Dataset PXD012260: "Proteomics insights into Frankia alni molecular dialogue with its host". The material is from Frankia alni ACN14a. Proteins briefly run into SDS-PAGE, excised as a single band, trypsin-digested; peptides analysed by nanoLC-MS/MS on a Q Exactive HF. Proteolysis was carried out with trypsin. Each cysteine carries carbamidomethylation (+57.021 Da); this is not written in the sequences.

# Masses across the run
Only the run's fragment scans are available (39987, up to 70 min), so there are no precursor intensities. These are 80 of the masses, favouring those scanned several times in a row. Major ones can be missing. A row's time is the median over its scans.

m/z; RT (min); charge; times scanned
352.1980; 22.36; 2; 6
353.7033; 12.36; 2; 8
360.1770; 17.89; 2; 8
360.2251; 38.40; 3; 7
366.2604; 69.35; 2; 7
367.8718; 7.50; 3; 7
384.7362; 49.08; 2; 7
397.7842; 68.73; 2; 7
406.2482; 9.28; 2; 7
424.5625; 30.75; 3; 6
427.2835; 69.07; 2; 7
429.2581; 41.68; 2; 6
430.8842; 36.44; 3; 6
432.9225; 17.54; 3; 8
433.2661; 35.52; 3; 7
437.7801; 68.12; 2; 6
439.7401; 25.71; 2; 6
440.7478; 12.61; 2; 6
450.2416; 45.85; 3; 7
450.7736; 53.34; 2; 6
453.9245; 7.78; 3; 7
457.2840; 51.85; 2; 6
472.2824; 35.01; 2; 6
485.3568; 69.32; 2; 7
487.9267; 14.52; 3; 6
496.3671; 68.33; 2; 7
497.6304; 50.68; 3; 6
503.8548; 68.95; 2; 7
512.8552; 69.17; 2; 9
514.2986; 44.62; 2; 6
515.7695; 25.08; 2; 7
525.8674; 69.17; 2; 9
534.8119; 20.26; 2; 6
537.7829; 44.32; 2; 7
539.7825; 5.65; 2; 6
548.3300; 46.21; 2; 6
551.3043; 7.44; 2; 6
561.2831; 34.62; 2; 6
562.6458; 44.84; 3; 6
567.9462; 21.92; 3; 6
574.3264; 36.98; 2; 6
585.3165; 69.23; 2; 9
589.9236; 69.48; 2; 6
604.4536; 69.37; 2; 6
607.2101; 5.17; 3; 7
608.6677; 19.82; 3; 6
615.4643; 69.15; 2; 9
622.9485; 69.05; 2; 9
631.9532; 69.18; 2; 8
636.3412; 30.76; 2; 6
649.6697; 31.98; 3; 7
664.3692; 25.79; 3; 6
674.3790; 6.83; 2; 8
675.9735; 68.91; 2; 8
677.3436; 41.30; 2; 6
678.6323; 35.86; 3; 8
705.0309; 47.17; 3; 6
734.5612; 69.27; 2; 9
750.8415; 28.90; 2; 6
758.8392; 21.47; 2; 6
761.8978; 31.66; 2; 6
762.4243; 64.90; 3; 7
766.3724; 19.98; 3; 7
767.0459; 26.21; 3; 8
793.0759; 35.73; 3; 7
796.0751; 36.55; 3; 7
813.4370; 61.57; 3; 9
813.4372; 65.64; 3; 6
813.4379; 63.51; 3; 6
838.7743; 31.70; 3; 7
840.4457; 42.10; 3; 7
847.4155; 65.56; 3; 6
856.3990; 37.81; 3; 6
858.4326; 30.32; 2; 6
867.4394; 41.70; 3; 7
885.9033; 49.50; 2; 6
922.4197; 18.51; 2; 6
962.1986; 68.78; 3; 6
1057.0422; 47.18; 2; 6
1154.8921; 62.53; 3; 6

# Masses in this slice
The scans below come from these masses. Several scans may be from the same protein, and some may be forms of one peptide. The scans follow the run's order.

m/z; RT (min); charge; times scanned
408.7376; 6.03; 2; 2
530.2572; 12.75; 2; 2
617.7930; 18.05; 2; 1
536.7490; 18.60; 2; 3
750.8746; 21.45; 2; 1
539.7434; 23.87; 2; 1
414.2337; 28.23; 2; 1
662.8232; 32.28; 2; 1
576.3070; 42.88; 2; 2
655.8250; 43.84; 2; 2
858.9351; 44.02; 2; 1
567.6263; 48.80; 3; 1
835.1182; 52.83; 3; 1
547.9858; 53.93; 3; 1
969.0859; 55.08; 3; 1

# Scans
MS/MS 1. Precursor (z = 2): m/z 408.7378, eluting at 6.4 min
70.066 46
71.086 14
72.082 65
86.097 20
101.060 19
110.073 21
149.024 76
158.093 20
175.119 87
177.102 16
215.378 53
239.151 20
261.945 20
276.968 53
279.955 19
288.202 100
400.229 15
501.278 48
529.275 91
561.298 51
Assignments: 175.119 is y1, 288.202 is y2, 561.298 is y5, 400.229 is b4, 529.275 is b5, 158.093 is y1-NH3, 239.151 is b2-NH3, 501.278 is a5, 72.082 is imm V, 86.097 is imm L/I
Possible identities:
* VRSGELR, 98%

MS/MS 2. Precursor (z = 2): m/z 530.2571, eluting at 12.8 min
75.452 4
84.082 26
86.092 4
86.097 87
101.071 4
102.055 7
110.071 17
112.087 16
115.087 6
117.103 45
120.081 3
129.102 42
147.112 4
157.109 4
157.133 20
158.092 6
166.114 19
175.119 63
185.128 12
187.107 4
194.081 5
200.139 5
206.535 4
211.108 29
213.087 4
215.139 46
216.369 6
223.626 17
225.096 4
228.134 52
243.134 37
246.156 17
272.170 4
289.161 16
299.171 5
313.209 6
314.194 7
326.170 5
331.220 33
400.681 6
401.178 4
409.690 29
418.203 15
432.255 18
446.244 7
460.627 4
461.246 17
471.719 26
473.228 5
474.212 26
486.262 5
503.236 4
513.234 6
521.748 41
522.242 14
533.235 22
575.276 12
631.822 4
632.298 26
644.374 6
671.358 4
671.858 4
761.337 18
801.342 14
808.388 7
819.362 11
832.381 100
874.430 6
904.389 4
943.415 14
Assignments: 175.119 is y1, 289.161 is y2, 418.203 is y3, 533.235 is y4, 632.298 is y5, 761.337 is y6, 832.381 is y7, 228.134 is b2, 299.171 is b3, 157.109 is y1-H2O, 158.092 is y1-NH3, 401.178 is y3-NH3, 943.415 is y8-NH3, 471.719 is y8-H2O++, 211.108 is b2-NH3, 200.139 is a2, 521.748 is parent-NH3++, 101.071 is imm Q, 102.055 is imm E, 112.087 is imm R-NH3
Possible identities:
* VQAEVDENR, 99%

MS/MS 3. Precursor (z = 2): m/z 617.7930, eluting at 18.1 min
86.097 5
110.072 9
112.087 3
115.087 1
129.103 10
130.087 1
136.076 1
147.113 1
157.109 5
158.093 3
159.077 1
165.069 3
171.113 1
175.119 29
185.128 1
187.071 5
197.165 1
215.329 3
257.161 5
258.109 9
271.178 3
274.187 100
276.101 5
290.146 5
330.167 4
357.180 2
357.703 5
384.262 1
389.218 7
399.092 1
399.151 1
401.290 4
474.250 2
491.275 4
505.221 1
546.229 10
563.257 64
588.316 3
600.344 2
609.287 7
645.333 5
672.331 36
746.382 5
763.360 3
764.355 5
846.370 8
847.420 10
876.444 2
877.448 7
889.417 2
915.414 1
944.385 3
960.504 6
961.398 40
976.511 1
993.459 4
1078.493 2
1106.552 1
Assignments: 175.119 is y1, 274.187 is y2, 389.218 is y3, 672.331 is y6, 915.414 is y9, 563.257 is b5, 846.370 is b8, 961.398 is b9, 157.109 is y1-H2O, 158.093 is y1-NH3, 257.161 is y2-NH3, 546.229 is b5-NH3, 944.385 is b9-NH3, 609.287 is parent-NH3++, 159.077 is int. AD-CO, 187.071 is int. AD, 399.151 is int. DPAD, 112.087 is imm R-NH3, 136.076 is imm Y
Possible identities:
* RYGADPADDVR, 99%

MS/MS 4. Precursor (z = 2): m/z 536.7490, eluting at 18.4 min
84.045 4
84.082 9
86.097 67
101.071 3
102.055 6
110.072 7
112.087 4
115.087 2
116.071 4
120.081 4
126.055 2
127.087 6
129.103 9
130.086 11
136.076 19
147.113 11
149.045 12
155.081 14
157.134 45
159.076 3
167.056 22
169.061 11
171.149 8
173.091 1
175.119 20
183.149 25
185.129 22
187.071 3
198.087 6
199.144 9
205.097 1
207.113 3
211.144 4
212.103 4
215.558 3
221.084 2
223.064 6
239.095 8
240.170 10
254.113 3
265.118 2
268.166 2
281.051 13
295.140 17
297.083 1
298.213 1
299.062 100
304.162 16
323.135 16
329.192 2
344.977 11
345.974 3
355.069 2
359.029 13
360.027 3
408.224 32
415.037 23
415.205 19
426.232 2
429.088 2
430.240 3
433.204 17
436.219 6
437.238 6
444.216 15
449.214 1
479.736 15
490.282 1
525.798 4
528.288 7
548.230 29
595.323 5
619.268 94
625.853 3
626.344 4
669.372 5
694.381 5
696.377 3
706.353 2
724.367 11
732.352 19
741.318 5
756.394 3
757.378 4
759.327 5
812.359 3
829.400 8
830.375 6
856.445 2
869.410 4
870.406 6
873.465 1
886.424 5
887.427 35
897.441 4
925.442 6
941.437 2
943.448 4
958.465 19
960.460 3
Assignments: 175.119 is y1, 304.162 is y2, 433.204 is y3, 548.230 is y4, 619.268 is y5, 732.352 is y6, 829.400 is y7, 415.205 is y7++, 886.424 is y8, 943.448 is y9, 187.071 is b2, 925.442 is y9-H2O, 169.061 is b2-H2O, 323.135 is b4-H2O, 436.219 is b5-H2O, 102.055 is a1, 159.076 is a2, 212.103 is int. GGP, 268.166 is int. GPI, 84.045 is imm E-H2O, 86.097 is imm L/I, 112.087 is imm R-NH3
Possible identities:
* EGGPIADEER, 99%
Probable co-eluting peptide: LAYERYEK [z=2] - 147.113 is y1, 185.129 is b2, 595.323 is y4, 724.367 is y5, 887.427 is y6, 958.465 is y7

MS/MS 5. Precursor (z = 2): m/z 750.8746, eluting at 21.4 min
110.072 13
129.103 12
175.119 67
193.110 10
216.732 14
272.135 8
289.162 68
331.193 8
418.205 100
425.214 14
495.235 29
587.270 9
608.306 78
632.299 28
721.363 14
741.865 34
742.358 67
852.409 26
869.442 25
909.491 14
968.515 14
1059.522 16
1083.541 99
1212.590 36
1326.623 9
Against scan 2, this peptide measures about 441.23 Da heavier. The peaks in common include that scan's y1, y2, y3 and y5.
Assignments: 175.119 is y1, 289.162 is y2, 418.205 is y3, 632.299 is y5, 608.306 is y10++, 869.442 is b8, 968.515 is b9, 1083.541 is b10, 1212.590 is b11, 1326.623 is b12, 272.135 is y2-NH3, 425.214 is b4-NH3, 741.865 is parent-H2O++, 742.358 is parent-NH3++
Possible identities:
* LGDRVQAEVDENR, 99%

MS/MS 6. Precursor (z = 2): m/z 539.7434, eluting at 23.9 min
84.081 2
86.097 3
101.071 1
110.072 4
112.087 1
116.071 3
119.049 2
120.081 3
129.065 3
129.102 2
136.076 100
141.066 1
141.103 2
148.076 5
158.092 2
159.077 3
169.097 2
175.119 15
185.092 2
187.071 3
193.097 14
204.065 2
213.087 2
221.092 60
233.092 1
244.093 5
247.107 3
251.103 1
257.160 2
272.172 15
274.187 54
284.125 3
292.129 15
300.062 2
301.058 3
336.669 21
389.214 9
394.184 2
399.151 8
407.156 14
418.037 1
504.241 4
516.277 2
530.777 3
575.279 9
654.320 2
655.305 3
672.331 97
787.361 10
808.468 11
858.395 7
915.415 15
Against scan 3, this peptide measures about 156.10 Da lighter. Recurring here: that scan's y1, y2, y3, y6 and y9. Moved by the same mass: that scan's b5 to 407.156 (b4 here).
Assignments: 175.119 is y1, 274.187 is y2, 389.214 is y3, 504.241 is y4, 575.279 is y5, 672.331 is y6, 336.669 is y6++, 787.361 is y7, 394.184 is y7++, 858.395 is y8, 915.415 is y9, 221.092 is b2, 292.129 is b3, 407.156 is b4, 158.092 is y1-NH3, 257.160 is y2-NH3, 654.320 is y6-H2O, 655.305 is y6-NH3, 193.097 is a2, 101.071 is int. GA-CO, 129.065 is int. GA, 141.103 is int. PA-CO, 159.077 is int. AD-CO, 169.097 is int. PA, 185.092 is int. DP-CO, 187.071 is int. AD, 213.087 is int. DP, 244.093 is int. GAD, 284.125 is int. ADP, 399.151 is int. DPAD, 112.087 is imm R-NH3, 136.076 is imm Y
Possible identities:
* YGADPADDVR, 99%

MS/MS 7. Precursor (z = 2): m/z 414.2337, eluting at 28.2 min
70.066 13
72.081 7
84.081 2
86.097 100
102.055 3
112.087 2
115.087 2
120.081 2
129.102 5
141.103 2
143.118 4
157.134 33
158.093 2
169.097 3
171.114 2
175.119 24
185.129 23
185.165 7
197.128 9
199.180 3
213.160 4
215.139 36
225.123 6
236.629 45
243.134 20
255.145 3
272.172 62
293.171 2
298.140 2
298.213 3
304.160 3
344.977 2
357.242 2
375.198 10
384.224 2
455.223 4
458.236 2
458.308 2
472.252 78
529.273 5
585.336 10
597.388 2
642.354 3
Assignments: 175.119 is y1, 304.160 is y2, 375.198 is y3, 472.252 is y4, 236.629 is y4++, 585.336 is y5, 293.171 is y5++, 243.134 is b2, 158.093 is y1-NH3, 455.223 is y4-NH3, 225.123 is b2-H2O, 102.055 is a1, 215.139 is a2, 141.103 is int. PA-CO, 169.097 is int. PA, 298.140 is int. PAE, 70.066 is imm P, 86.097 is imm L/I, 112.087 is imm R-NH3
Possible identities:
* ELLPAER, 99%
Probable co-eluting peptide: ALLAADPR [z=2] - 185.129 is b2, 272.172 is y2, 298.213 is b3, 458.236 is y4, 529.273 is y5, 642.354 is y6

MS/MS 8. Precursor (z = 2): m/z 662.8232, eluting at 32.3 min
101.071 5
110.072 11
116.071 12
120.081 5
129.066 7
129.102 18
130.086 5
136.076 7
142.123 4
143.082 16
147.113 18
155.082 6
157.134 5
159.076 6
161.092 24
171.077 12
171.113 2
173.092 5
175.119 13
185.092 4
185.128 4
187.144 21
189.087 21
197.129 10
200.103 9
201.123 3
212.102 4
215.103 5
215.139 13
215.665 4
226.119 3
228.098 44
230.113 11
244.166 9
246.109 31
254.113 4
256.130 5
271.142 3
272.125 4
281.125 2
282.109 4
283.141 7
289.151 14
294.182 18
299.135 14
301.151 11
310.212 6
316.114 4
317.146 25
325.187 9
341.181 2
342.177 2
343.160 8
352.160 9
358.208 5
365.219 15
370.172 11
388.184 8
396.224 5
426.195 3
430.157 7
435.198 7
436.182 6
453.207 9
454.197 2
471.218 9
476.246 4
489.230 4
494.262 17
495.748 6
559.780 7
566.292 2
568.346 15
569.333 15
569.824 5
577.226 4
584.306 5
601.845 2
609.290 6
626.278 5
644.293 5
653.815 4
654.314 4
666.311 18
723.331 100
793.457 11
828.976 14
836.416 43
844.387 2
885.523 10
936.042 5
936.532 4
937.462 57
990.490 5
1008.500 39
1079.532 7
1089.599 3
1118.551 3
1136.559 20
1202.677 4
Assignments: 147.113 is y1, 294.182 is y2, 365.219 is y3, 494.262 is y4, 609.290 is y5, 666.311 is y6, 723.331 is y7, 836.416 is y8, 937.462 is y9, 1008.500 is y10, 1079.532 is y11, 1136.559 is y12, 189.087 is b2, 246.109 is b3, 317.146 is b4, 388.184 is b5, 489.230 is b6, 129.102 is y1-H2O, 130.086 is y1-NH3, 476.246 is y4-H2O, 990.490 is y10-H2O, 495.748 is y10-H2O++, 1118.551 is y12-H2O, 559.780 is y12-H2O++, 171.077 is b2-H2O, 228.098 is b3-H2O, 299.135 is b4-H2O, 370.172 is b5-H2O, 471.218 is b6-H2O, 584.306 is b7-H2O, 161.092 is a2, 289.151 is a4, 653.815 is parent-H2O++, 654.314 is parent-NH3++, 101.071 is int. GA-CO, 129.066 is int. GA, 143.082 is int. AA, 155.082 is int. AT-H2O, 159.076 is int. TG, 171.113 is int. LG, 173.092 is int. AT, 187.144 is int. TL-CO, 197.129 is int. TL-H2O, 200.103 is int. GAA, 212.102 is int. TGA-H2O, 215.139 is int. TL, 230.113 is int. TGA, 301.151 is int. TGAA, 316.114 is int. DEA, 343.160 is int. LGGD, 120.081 is imm F
Possible identities:
* STGAATLGGDEAFK, 99%

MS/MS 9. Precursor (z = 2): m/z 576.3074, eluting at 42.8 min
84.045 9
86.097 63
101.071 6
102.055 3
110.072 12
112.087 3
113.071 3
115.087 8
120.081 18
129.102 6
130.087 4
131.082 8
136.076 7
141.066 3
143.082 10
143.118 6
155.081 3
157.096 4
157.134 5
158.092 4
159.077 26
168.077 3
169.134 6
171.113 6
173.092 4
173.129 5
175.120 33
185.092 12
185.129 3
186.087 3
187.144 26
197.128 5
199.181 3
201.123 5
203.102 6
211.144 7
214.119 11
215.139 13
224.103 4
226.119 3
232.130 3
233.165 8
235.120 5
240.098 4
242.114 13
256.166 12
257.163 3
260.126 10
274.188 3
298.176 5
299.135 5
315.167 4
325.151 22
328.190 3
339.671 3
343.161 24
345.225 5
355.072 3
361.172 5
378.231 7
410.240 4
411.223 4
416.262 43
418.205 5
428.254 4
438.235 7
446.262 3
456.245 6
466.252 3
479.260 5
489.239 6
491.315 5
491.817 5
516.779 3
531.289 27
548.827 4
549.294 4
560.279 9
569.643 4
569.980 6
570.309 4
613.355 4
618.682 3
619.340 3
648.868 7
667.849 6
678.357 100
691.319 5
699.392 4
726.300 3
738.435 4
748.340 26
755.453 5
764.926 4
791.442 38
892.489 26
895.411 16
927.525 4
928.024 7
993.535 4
Assignments: 175.120 is y1, 274.188 is y2, 345.225 is y3, 416.262 is y4, 531.289 is y5, 678.357 is y6, 791.442 is y7, 892.489 is y8, 993.535 is y9, 159.077 is b2, 260.126 is b3, 361.172 is b4, 158.092 is y1-NH3, 257.163 is y2-NH3, 438.235 is y8-NH3++, 516.779 is y10-H2O++, 141.066 is b2-H2O, 242.114 is b3-H2O, 343.161 is b4-H2O, 456.245 is b5-H2O, 131.082 is a2, 232.130 is a3, 143.118 is int. AV-CO, 171.113 is int. AV, 185.092 is int. TT-H2O, 187.144 is int. TI-CO, 197.128 is int. TI-H2O, 203.102 is int. TT, 215.139 is int. TI, 86.097 is imm L/I, 112.087 is imm R-NH3, 120.081 is imm F
Possible identities:
* TGTTIFDAAVR, 99%
Probable co-eluting peptide: AALFGMAAGGER [z=2] - 143.082 is b2, 256.166 is b3, 418.205 is y4, 489.239 is y5, 560.279 is y6, 691.319 is y7, 748.340 is y8, 895.411 is y9

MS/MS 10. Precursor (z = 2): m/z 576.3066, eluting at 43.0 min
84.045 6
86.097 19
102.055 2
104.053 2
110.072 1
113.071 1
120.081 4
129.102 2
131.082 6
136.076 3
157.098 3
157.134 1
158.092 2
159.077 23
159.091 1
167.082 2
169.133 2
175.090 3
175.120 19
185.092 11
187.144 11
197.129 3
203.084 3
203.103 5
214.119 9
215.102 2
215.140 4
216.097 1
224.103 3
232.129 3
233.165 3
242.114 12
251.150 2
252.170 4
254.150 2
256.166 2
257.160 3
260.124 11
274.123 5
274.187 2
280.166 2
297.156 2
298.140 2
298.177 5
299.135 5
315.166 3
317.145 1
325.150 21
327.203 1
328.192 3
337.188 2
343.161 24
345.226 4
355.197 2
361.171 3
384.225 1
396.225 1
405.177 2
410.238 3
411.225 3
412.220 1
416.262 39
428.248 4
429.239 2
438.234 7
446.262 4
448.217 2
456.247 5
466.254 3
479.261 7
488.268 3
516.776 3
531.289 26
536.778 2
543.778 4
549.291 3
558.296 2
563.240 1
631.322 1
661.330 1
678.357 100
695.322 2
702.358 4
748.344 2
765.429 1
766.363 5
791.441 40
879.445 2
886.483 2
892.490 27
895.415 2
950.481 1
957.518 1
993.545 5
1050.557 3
The same precursor as scan 9 and at about the same time. Recurring here: that scan's y2, y3, y4, y5, y6, y7, y8 and y9.
Assignments: 175.120 is y1, 274.187 is y2, 345.226 is y3, 416.262 is y4, 531.289 is y5, 678.357 is y6, 791.441 is y7, 396.225 is y7++, 892.490 is y8, 993.545 is y9, 1050.557 is y10, 159.077 is b2, 260.124 is b3, 361.171 is b4, 158.092 is y1-NH3, 257.160 is y2-NH3, 661.330 is y6-NH3, 438.234 is y8-NH3++, 488.268 is y9-H2O++, 516.776 is y10-H2O++, 242.114 is b3-H2O, 343.161 is b4-H2O, 456.247 is b5-H2O, 131.082 is a2, 232.129 is a3, 185.092 is int. TT-H2O, 187.144 is int. TI-CO, 197.129 is int. TI-H2O, 203.103 is int. TT, 215.140 is int. TI, 405.177 is int. FDAA, 86.097 is imm L/I, 120.081 is imm F
Possible identities:
* TGTTIFDAAVR, 99%

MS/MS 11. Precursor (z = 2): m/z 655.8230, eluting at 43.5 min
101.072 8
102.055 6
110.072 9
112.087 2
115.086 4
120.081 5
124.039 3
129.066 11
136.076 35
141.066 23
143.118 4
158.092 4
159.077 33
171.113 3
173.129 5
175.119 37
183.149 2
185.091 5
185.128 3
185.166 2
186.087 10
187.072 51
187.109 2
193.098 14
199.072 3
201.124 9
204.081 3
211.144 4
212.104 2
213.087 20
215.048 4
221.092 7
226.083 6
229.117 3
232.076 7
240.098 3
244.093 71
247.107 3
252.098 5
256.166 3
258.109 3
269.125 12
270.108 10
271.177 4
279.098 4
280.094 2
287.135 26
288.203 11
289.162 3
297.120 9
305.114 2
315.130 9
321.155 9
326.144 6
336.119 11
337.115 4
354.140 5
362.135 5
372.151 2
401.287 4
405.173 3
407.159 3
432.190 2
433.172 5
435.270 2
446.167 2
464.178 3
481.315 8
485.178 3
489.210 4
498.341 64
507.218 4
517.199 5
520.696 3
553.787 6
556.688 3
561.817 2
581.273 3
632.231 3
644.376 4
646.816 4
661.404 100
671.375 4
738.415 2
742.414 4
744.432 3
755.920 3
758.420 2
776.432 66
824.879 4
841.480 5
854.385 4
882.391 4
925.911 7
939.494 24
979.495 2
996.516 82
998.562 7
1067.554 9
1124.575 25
Assignments: 175.119 is y1, 288.203 is y2, 401.287 is y3, 498.341 is y4, 661.404 is y5, 776.432 is y6, 939.494 is y7, 996.516 is y8, 1067.554 is y9, 1124.575 is y10, 187.072 is b2, 244.093 is b3, 315.130 is b4, 372.151 is b5, 158.092 is y1-NH3, 271.177 is y2-NH3, 481.315 is y4-NH3, 644.376 is y5-NH3, 758.420 is y6-H2O, 979.495 is y8-NH3, 553.787 is y10-H2O++, 226.083 is b3-H2O, 297.120 is b4-H2O, 354.140 is b5-H2O, 517.199 is b6-H2O, 632.231 is b7-H2O, 159.077 is a2, 287.135 is a4, 646.816 is parent-H2O++, 101.072 is int. GA-CO, 129.066 is int. GA, 183.149 is int. PI-CO, 186.087 is int. GAG, 193.098 is int. GY-CO, 211.144 is int. PI, 221.092 is int. GY, 240.098 is int. EGA-H2O, 258.109 is int. EGA, 279.098 is int. YD, 336.119 is int. GYD, 407.159 is int. AGYD, 102.055 is imm E, 112.087 is imm R-NH3, 136.076 is imm Y
Possible identities:
* GEGAGYDYPILR, 99%

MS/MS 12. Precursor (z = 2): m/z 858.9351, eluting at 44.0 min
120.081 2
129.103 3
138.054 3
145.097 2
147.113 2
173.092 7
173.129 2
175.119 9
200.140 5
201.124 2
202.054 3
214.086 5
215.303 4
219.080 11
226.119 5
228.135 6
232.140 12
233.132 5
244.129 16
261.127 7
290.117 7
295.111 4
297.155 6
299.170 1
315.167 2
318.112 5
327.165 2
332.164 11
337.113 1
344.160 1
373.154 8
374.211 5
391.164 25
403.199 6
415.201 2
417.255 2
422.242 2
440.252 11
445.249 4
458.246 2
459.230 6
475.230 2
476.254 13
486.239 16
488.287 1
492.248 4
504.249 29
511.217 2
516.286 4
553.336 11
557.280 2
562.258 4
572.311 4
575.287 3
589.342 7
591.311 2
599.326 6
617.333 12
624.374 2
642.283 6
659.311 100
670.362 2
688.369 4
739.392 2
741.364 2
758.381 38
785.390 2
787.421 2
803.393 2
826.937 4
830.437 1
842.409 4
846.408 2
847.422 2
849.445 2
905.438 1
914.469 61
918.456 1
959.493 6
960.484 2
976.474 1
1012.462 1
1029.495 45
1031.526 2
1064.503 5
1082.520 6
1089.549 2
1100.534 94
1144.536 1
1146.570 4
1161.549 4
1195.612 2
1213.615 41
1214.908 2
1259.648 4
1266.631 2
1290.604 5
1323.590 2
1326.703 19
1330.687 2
Assignments: 175.119 is y1, 232.140 is y2, 475.230 is y4, 562.258 is y5, 659.311 is y6, 758.381 is y7, 914.469 is y9, 1029.495 is y10, 1100.534 is y11, 1213.615 is y12, 1326.703 is y13, 173.092 is b2, 244.129 is b3, 391.164 is b4, 504.249 is b5, 617.333 is b6, 688.369 is b7, 803.393 is b8, 959.493 is b10, 344.160 is y3-NH3, 642.283 is y6-NH3, 1012.462 is y10-NH3, 1082.520 is y11-H2O, 1195.612 is y12-H2O, 226.119 is b3-H2O, 327.165 is b4-CH4SO, 373.154 is b4-H2O, 440.252 is b5-CH4SO, 486.239 is b5-H2O, 553.336 is b6-CH4SO, 599.326 is b6-H2O, 624.374 is b7-CH4SO, 670.362 is b7-H2O, 785.390 is b8-H2O, 842.409 is b9-H2O, 145.097 is a2, 476.254 is a5, 589.342 is a6, 826.937 is parent-CH4SO++, 219.080 is int. AM[+15.9949], 233.132 is int. M[+15.9949]L-CO, 261.127 is int. M[+15.9949]L, 290.117 is int. AAM[+15.9949], 332.164 is int. AM[+15.9949]L, 374.211 is int. M[+15.9949]LI, 403.199 is int. AAM[+15.9949]L, 445.249 is int. AM[+15.9949]LI
Possible identities:
* TAAM[+15.9949]LIADGVVPSNEGR, 99%

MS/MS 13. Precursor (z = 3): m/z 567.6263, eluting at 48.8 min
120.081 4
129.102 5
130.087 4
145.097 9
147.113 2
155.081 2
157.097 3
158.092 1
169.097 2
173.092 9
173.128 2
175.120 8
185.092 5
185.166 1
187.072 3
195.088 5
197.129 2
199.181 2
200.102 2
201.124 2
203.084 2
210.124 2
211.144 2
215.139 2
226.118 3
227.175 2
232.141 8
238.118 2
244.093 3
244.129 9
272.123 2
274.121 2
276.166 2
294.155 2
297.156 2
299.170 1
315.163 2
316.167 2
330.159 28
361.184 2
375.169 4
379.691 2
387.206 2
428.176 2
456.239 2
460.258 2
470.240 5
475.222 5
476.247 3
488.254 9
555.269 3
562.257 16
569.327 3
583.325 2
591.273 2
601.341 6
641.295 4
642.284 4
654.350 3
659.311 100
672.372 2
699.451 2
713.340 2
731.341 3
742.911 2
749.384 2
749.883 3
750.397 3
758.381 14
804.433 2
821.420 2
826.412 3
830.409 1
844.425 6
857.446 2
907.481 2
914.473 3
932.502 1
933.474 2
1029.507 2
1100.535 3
Compared with scan 12, this peptide measures about 16.00 Da lighter. Recurring here: that scan's y2, y4, y5, y6, y7, y9, y10 and y11. Moved by the same mass: that scan's b4 to 375.169, b5 to 488.254, b6 to 601.341, b7 to 672.372.
Assignments: 175.120 is y1, 232.141 is y2, 361.184 is y3, 475.222 is y4, 238.118 is y4++, 562.257 is y5, 659.311 is y6, 330.159 is y6++, 758.381 is y7, 379.691 is y7++, 857.446 is y8, 914.473 is y9, 1029.507 is y10, 1100.535 is y11, 173.092 is b2, 244.129 is b3, 375.169 is b4, 488.254 is b5, 601.341 is b6, 672.372 is b7, 844.425 is b9, 158.092 is y1-NH3, 641.295 is y6-H2O, 642.284 is y6-NH3, 155.081 is b2-H2O, 226.118 is b3-H2O, 470.240 is b5-H2O, 583.325 is b6-H2O, 826.412 is b9-H2O, 145.097 is a2, 460.258 is a5, 129.102 is int. GV-CO, 157.097 is int. GV, 185.092 is int. PS, 187.072 is int. AD, 197.129 is int. VP, 199.181 is int. LI-CO, 203.084 is int. AM, 227.175 is int. LI, 244.093 is int. NE, 272.123 is int. DGV, 274.121 is int. AAM, 316.167 is int. AML, 387.206 is int. AAML, 428.176 is int. PSNE
Possible identities:
* TAAMLIADGVVPSNEGR, 99%

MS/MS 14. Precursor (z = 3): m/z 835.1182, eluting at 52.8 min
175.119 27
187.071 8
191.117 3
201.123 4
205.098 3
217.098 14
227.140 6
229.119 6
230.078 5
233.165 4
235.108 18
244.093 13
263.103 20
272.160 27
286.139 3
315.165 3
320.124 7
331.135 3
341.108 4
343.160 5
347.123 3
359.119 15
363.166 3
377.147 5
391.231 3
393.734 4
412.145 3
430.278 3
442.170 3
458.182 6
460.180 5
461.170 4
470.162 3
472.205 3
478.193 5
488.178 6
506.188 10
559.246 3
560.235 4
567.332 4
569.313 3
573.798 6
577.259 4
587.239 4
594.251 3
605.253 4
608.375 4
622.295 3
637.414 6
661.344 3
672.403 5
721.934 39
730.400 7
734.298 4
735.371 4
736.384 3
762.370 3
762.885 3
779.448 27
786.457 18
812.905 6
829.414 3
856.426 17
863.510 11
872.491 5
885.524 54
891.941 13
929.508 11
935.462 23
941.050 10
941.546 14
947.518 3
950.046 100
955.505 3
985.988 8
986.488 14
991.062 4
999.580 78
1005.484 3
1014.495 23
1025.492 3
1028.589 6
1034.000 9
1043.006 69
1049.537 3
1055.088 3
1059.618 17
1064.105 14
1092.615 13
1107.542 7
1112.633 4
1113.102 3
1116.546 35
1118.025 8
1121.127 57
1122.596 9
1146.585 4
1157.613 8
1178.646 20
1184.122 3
Assignments: 175.119 is y1, 637.414 is y5, 863.510 is y7, 1059.618 is y9, 608.375 is y10++, 672.403 is y11++, 721.934 is y12++, 779.448 is y13++, 885.524 is y15++, 950.046 is y16++, 999.580 is y17++, 1064.105 is y18++, 1092.615 is y19++, 1121.127 is y20++, 1178.646 is y21++, 263.103 is b2, 320.124 is b3, 377.147 is b4, 506.188 is b5, 605.253 is b6, 734.298 is b7, 941.050 is y16-H2O++, 991.062 is y17-NH3++, 1055.088 is y18-H2O++, 488.178 is b5-H2O, 587.239 is b6-H2O, 762.370 is b14-H2O++, 235.108 is a2, 478.193 is a5, 577.259 is a6, 187.071 is int. GE, 201.123 is int. EV-CO, 229.119 is int. EV, 230.078 is int. DGG, 244.093 is int. GGE, 286.139 is int. GEV, 343.160 is int. DVQ, 359.119 is int. DGGE, 941.546 is y16-H2O++ 13C
Possible identities:
* FDGGEVEVLDVQRPVPELVLHR, 99%

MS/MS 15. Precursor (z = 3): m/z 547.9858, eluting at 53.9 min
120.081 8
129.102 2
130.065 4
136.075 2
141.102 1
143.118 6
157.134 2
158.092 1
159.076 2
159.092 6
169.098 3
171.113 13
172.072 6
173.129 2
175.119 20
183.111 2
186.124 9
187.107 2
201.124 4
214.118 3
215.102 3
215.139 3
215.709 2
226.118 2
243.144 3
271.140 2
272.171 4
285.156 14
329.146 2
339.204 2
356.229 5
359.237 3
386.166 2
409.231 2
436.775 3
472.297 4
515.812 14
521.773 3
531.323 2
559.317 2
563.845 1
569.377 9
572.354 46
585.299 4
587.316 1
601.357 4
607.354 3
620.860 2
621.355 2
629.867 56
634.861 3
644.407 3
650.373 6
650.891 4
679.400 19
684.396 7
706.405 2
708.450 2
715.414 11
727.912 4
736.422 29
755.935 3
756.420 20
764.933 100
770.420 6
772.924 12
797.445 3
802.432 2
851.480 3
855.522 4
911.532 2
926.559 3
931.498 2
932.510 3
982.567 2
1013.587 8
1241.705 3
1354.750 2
Assignments: 175.119 is y1, 359.237 is y3, 569.377 is y5, 436.775 is y7++, 472.297 is y8++, 515.812 is y9++, 572.354 is y10++, 629.867 is y11++, 679.400 is y12++, 736.422 is y13++, 764.933 is y14++, 171.113 is b2, 285.156 is b3, 158.092 is y1-NH3, 708.450 is y6-NH3, 855.522 is y7-NH3, 926.559 is y8-NH3, 1013.587 is y9-NH3, 563.845 is y10-NH3++, 1241.705 is y11-NH3, 620.860 is y11-H2O++, 621.355 is y11-NH3++, 727.912 is y13-NH3++, 755.935 is y14-H2O++, 756.420 is y14-NH3++, 143.118 is a2, 159.076 is int. SA, 172.072 is int. GN, 173.129 is int. LS-CO, 183.111 is int. LS-H2O, 186.124 is int. NV-CO, 187.107 is int. VD-CO, 201.124 is int. LS, 214.118 is int. NV, 215.102 is int. VD, 271.140 is int. GNV, 329.146 is int. NVD, 386.166 is int. GNVD, 120.081 is imm F
Possible identities:
* IGNVDLSAFRPILAR, 99%

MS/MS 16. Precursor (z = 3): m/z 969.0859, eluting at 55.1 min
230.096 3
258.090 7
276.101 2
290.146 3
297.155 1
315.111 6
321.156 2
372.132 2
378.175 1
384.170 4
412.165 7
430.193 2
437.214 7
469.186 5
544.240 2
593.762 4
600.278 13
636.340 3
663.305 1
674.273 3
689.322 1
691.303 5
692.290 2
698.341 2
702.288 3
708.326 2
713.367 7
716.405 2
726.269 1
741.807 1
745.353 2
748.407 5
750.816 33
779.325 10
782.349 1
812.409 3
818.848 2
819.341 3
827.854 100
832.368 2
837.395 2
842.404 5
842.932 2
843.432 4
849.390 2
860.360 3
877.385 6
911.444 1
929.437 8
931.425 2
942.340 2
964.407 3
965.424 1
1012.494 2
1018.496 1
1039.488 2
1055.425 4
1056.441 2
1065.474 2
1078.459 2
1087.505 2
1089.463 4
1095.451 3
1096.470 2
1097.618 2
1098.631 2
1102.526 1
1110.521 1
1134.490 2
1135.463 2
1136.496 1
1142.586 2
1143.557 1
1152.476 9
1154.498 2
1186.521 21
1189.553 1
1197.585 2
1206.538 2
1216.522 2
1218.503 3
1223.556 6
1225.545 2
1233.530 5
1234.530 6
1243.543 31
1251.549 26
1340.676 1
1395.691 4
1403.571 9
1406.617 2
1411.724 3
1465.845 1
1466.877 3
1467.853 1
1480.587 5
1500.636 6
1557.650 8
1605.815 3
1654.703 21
Assignments: 290.146 is y2, 437.214 is y3, 600.278 is y4, 713.367 is y5, 842.404 is y6, 929.437 is y7, 1089.463 is y8, 1186.521 is y9, 593.762 is y9++, 1243.543 is y10, 1403.571 is y11, 702.288 is y11++, 1500.636 is y12, 750.816 is y12++, 1557.650 is y13, 779.325 is y13++, 1654.703 is y14, 827.854 is y14++, 430.193 is b4, 544.240 is b5, 691.303 is b6, 877.385 is b7, 964.407 is b8, 1095.451 is b9, 1152.476 is b10, 1251.549 is b11, 860.360 is b16++, 741.807 is y12-H2O++, 818.848 is y14-H2O++, 819.341 is y14-NH3++, 297.155 is b3-H2O, 674.273 is b6-NH3, 1135.463 is b10-NH3, 1233.530 is b11-H2O, 1234.530 is b11-NH3, 663.305 is a6, 849.390 is a7, 1223.556 is a11, 230.096 is int. PC-CO, 258.090 is int. PC, 276.101 is int. SMG, 315.111 is int. GPC, 372.132 is int. GPCG, 412.165 is int. PGPC, 469.186 is int. PGPCG
Possible identities:
* GKEDNFWSMGVPGPCGPCSEIYFDR, 99%

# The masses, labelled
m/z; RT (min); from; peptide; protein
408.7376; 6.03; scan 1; VRSGELR; alaS
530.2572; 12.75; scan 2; VQAEVDENR; alaS
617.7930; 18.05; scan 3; RYGADPADDVR; alaS
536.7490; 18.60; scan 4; EGGPIADEER; alaS
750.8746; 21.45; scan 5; LGDRVQAEVDENR; alaS
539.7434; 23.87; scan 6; YGADPADDVR; alaS
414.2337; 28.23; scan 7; ELLPAER; alaS
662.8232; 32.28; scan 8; STGAATLGGDEAFK; alaS
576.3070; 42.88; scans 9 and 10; TGTTIFDAAVR; alaS
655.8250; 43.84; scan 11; GEGAGYDYPILR; alaS
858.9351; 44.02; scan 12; TAAM[+15.9949]LIADGVVPSNEGR; alaS
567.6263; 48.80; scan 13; TAAMLIADGVVPSNEGR; alaS
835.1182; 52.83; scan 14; FDGGEVEVLDVQRPVPELVLHR; alaS
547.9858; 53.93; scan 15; IGNVDLSAFRPILAR; alaS
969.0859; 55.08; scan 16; GKEDNFWSMGVPGPCGPCSEIYFDR; alaS

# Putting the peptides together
- Scans 1, 2, 3, 4, 5, 6, 7, 8, 9, 10, 11, 12, 13, 14, 15 and 16: 14 peptides of Alanine--tRNA ligase (alaS, Q0RF65). These scans cover residues 136-142, 147-171, 178-187, 202-213, 259-269, 279-295, 362-372, 376-389, 437-451, 515-536 and 539-558 of its 881 residues.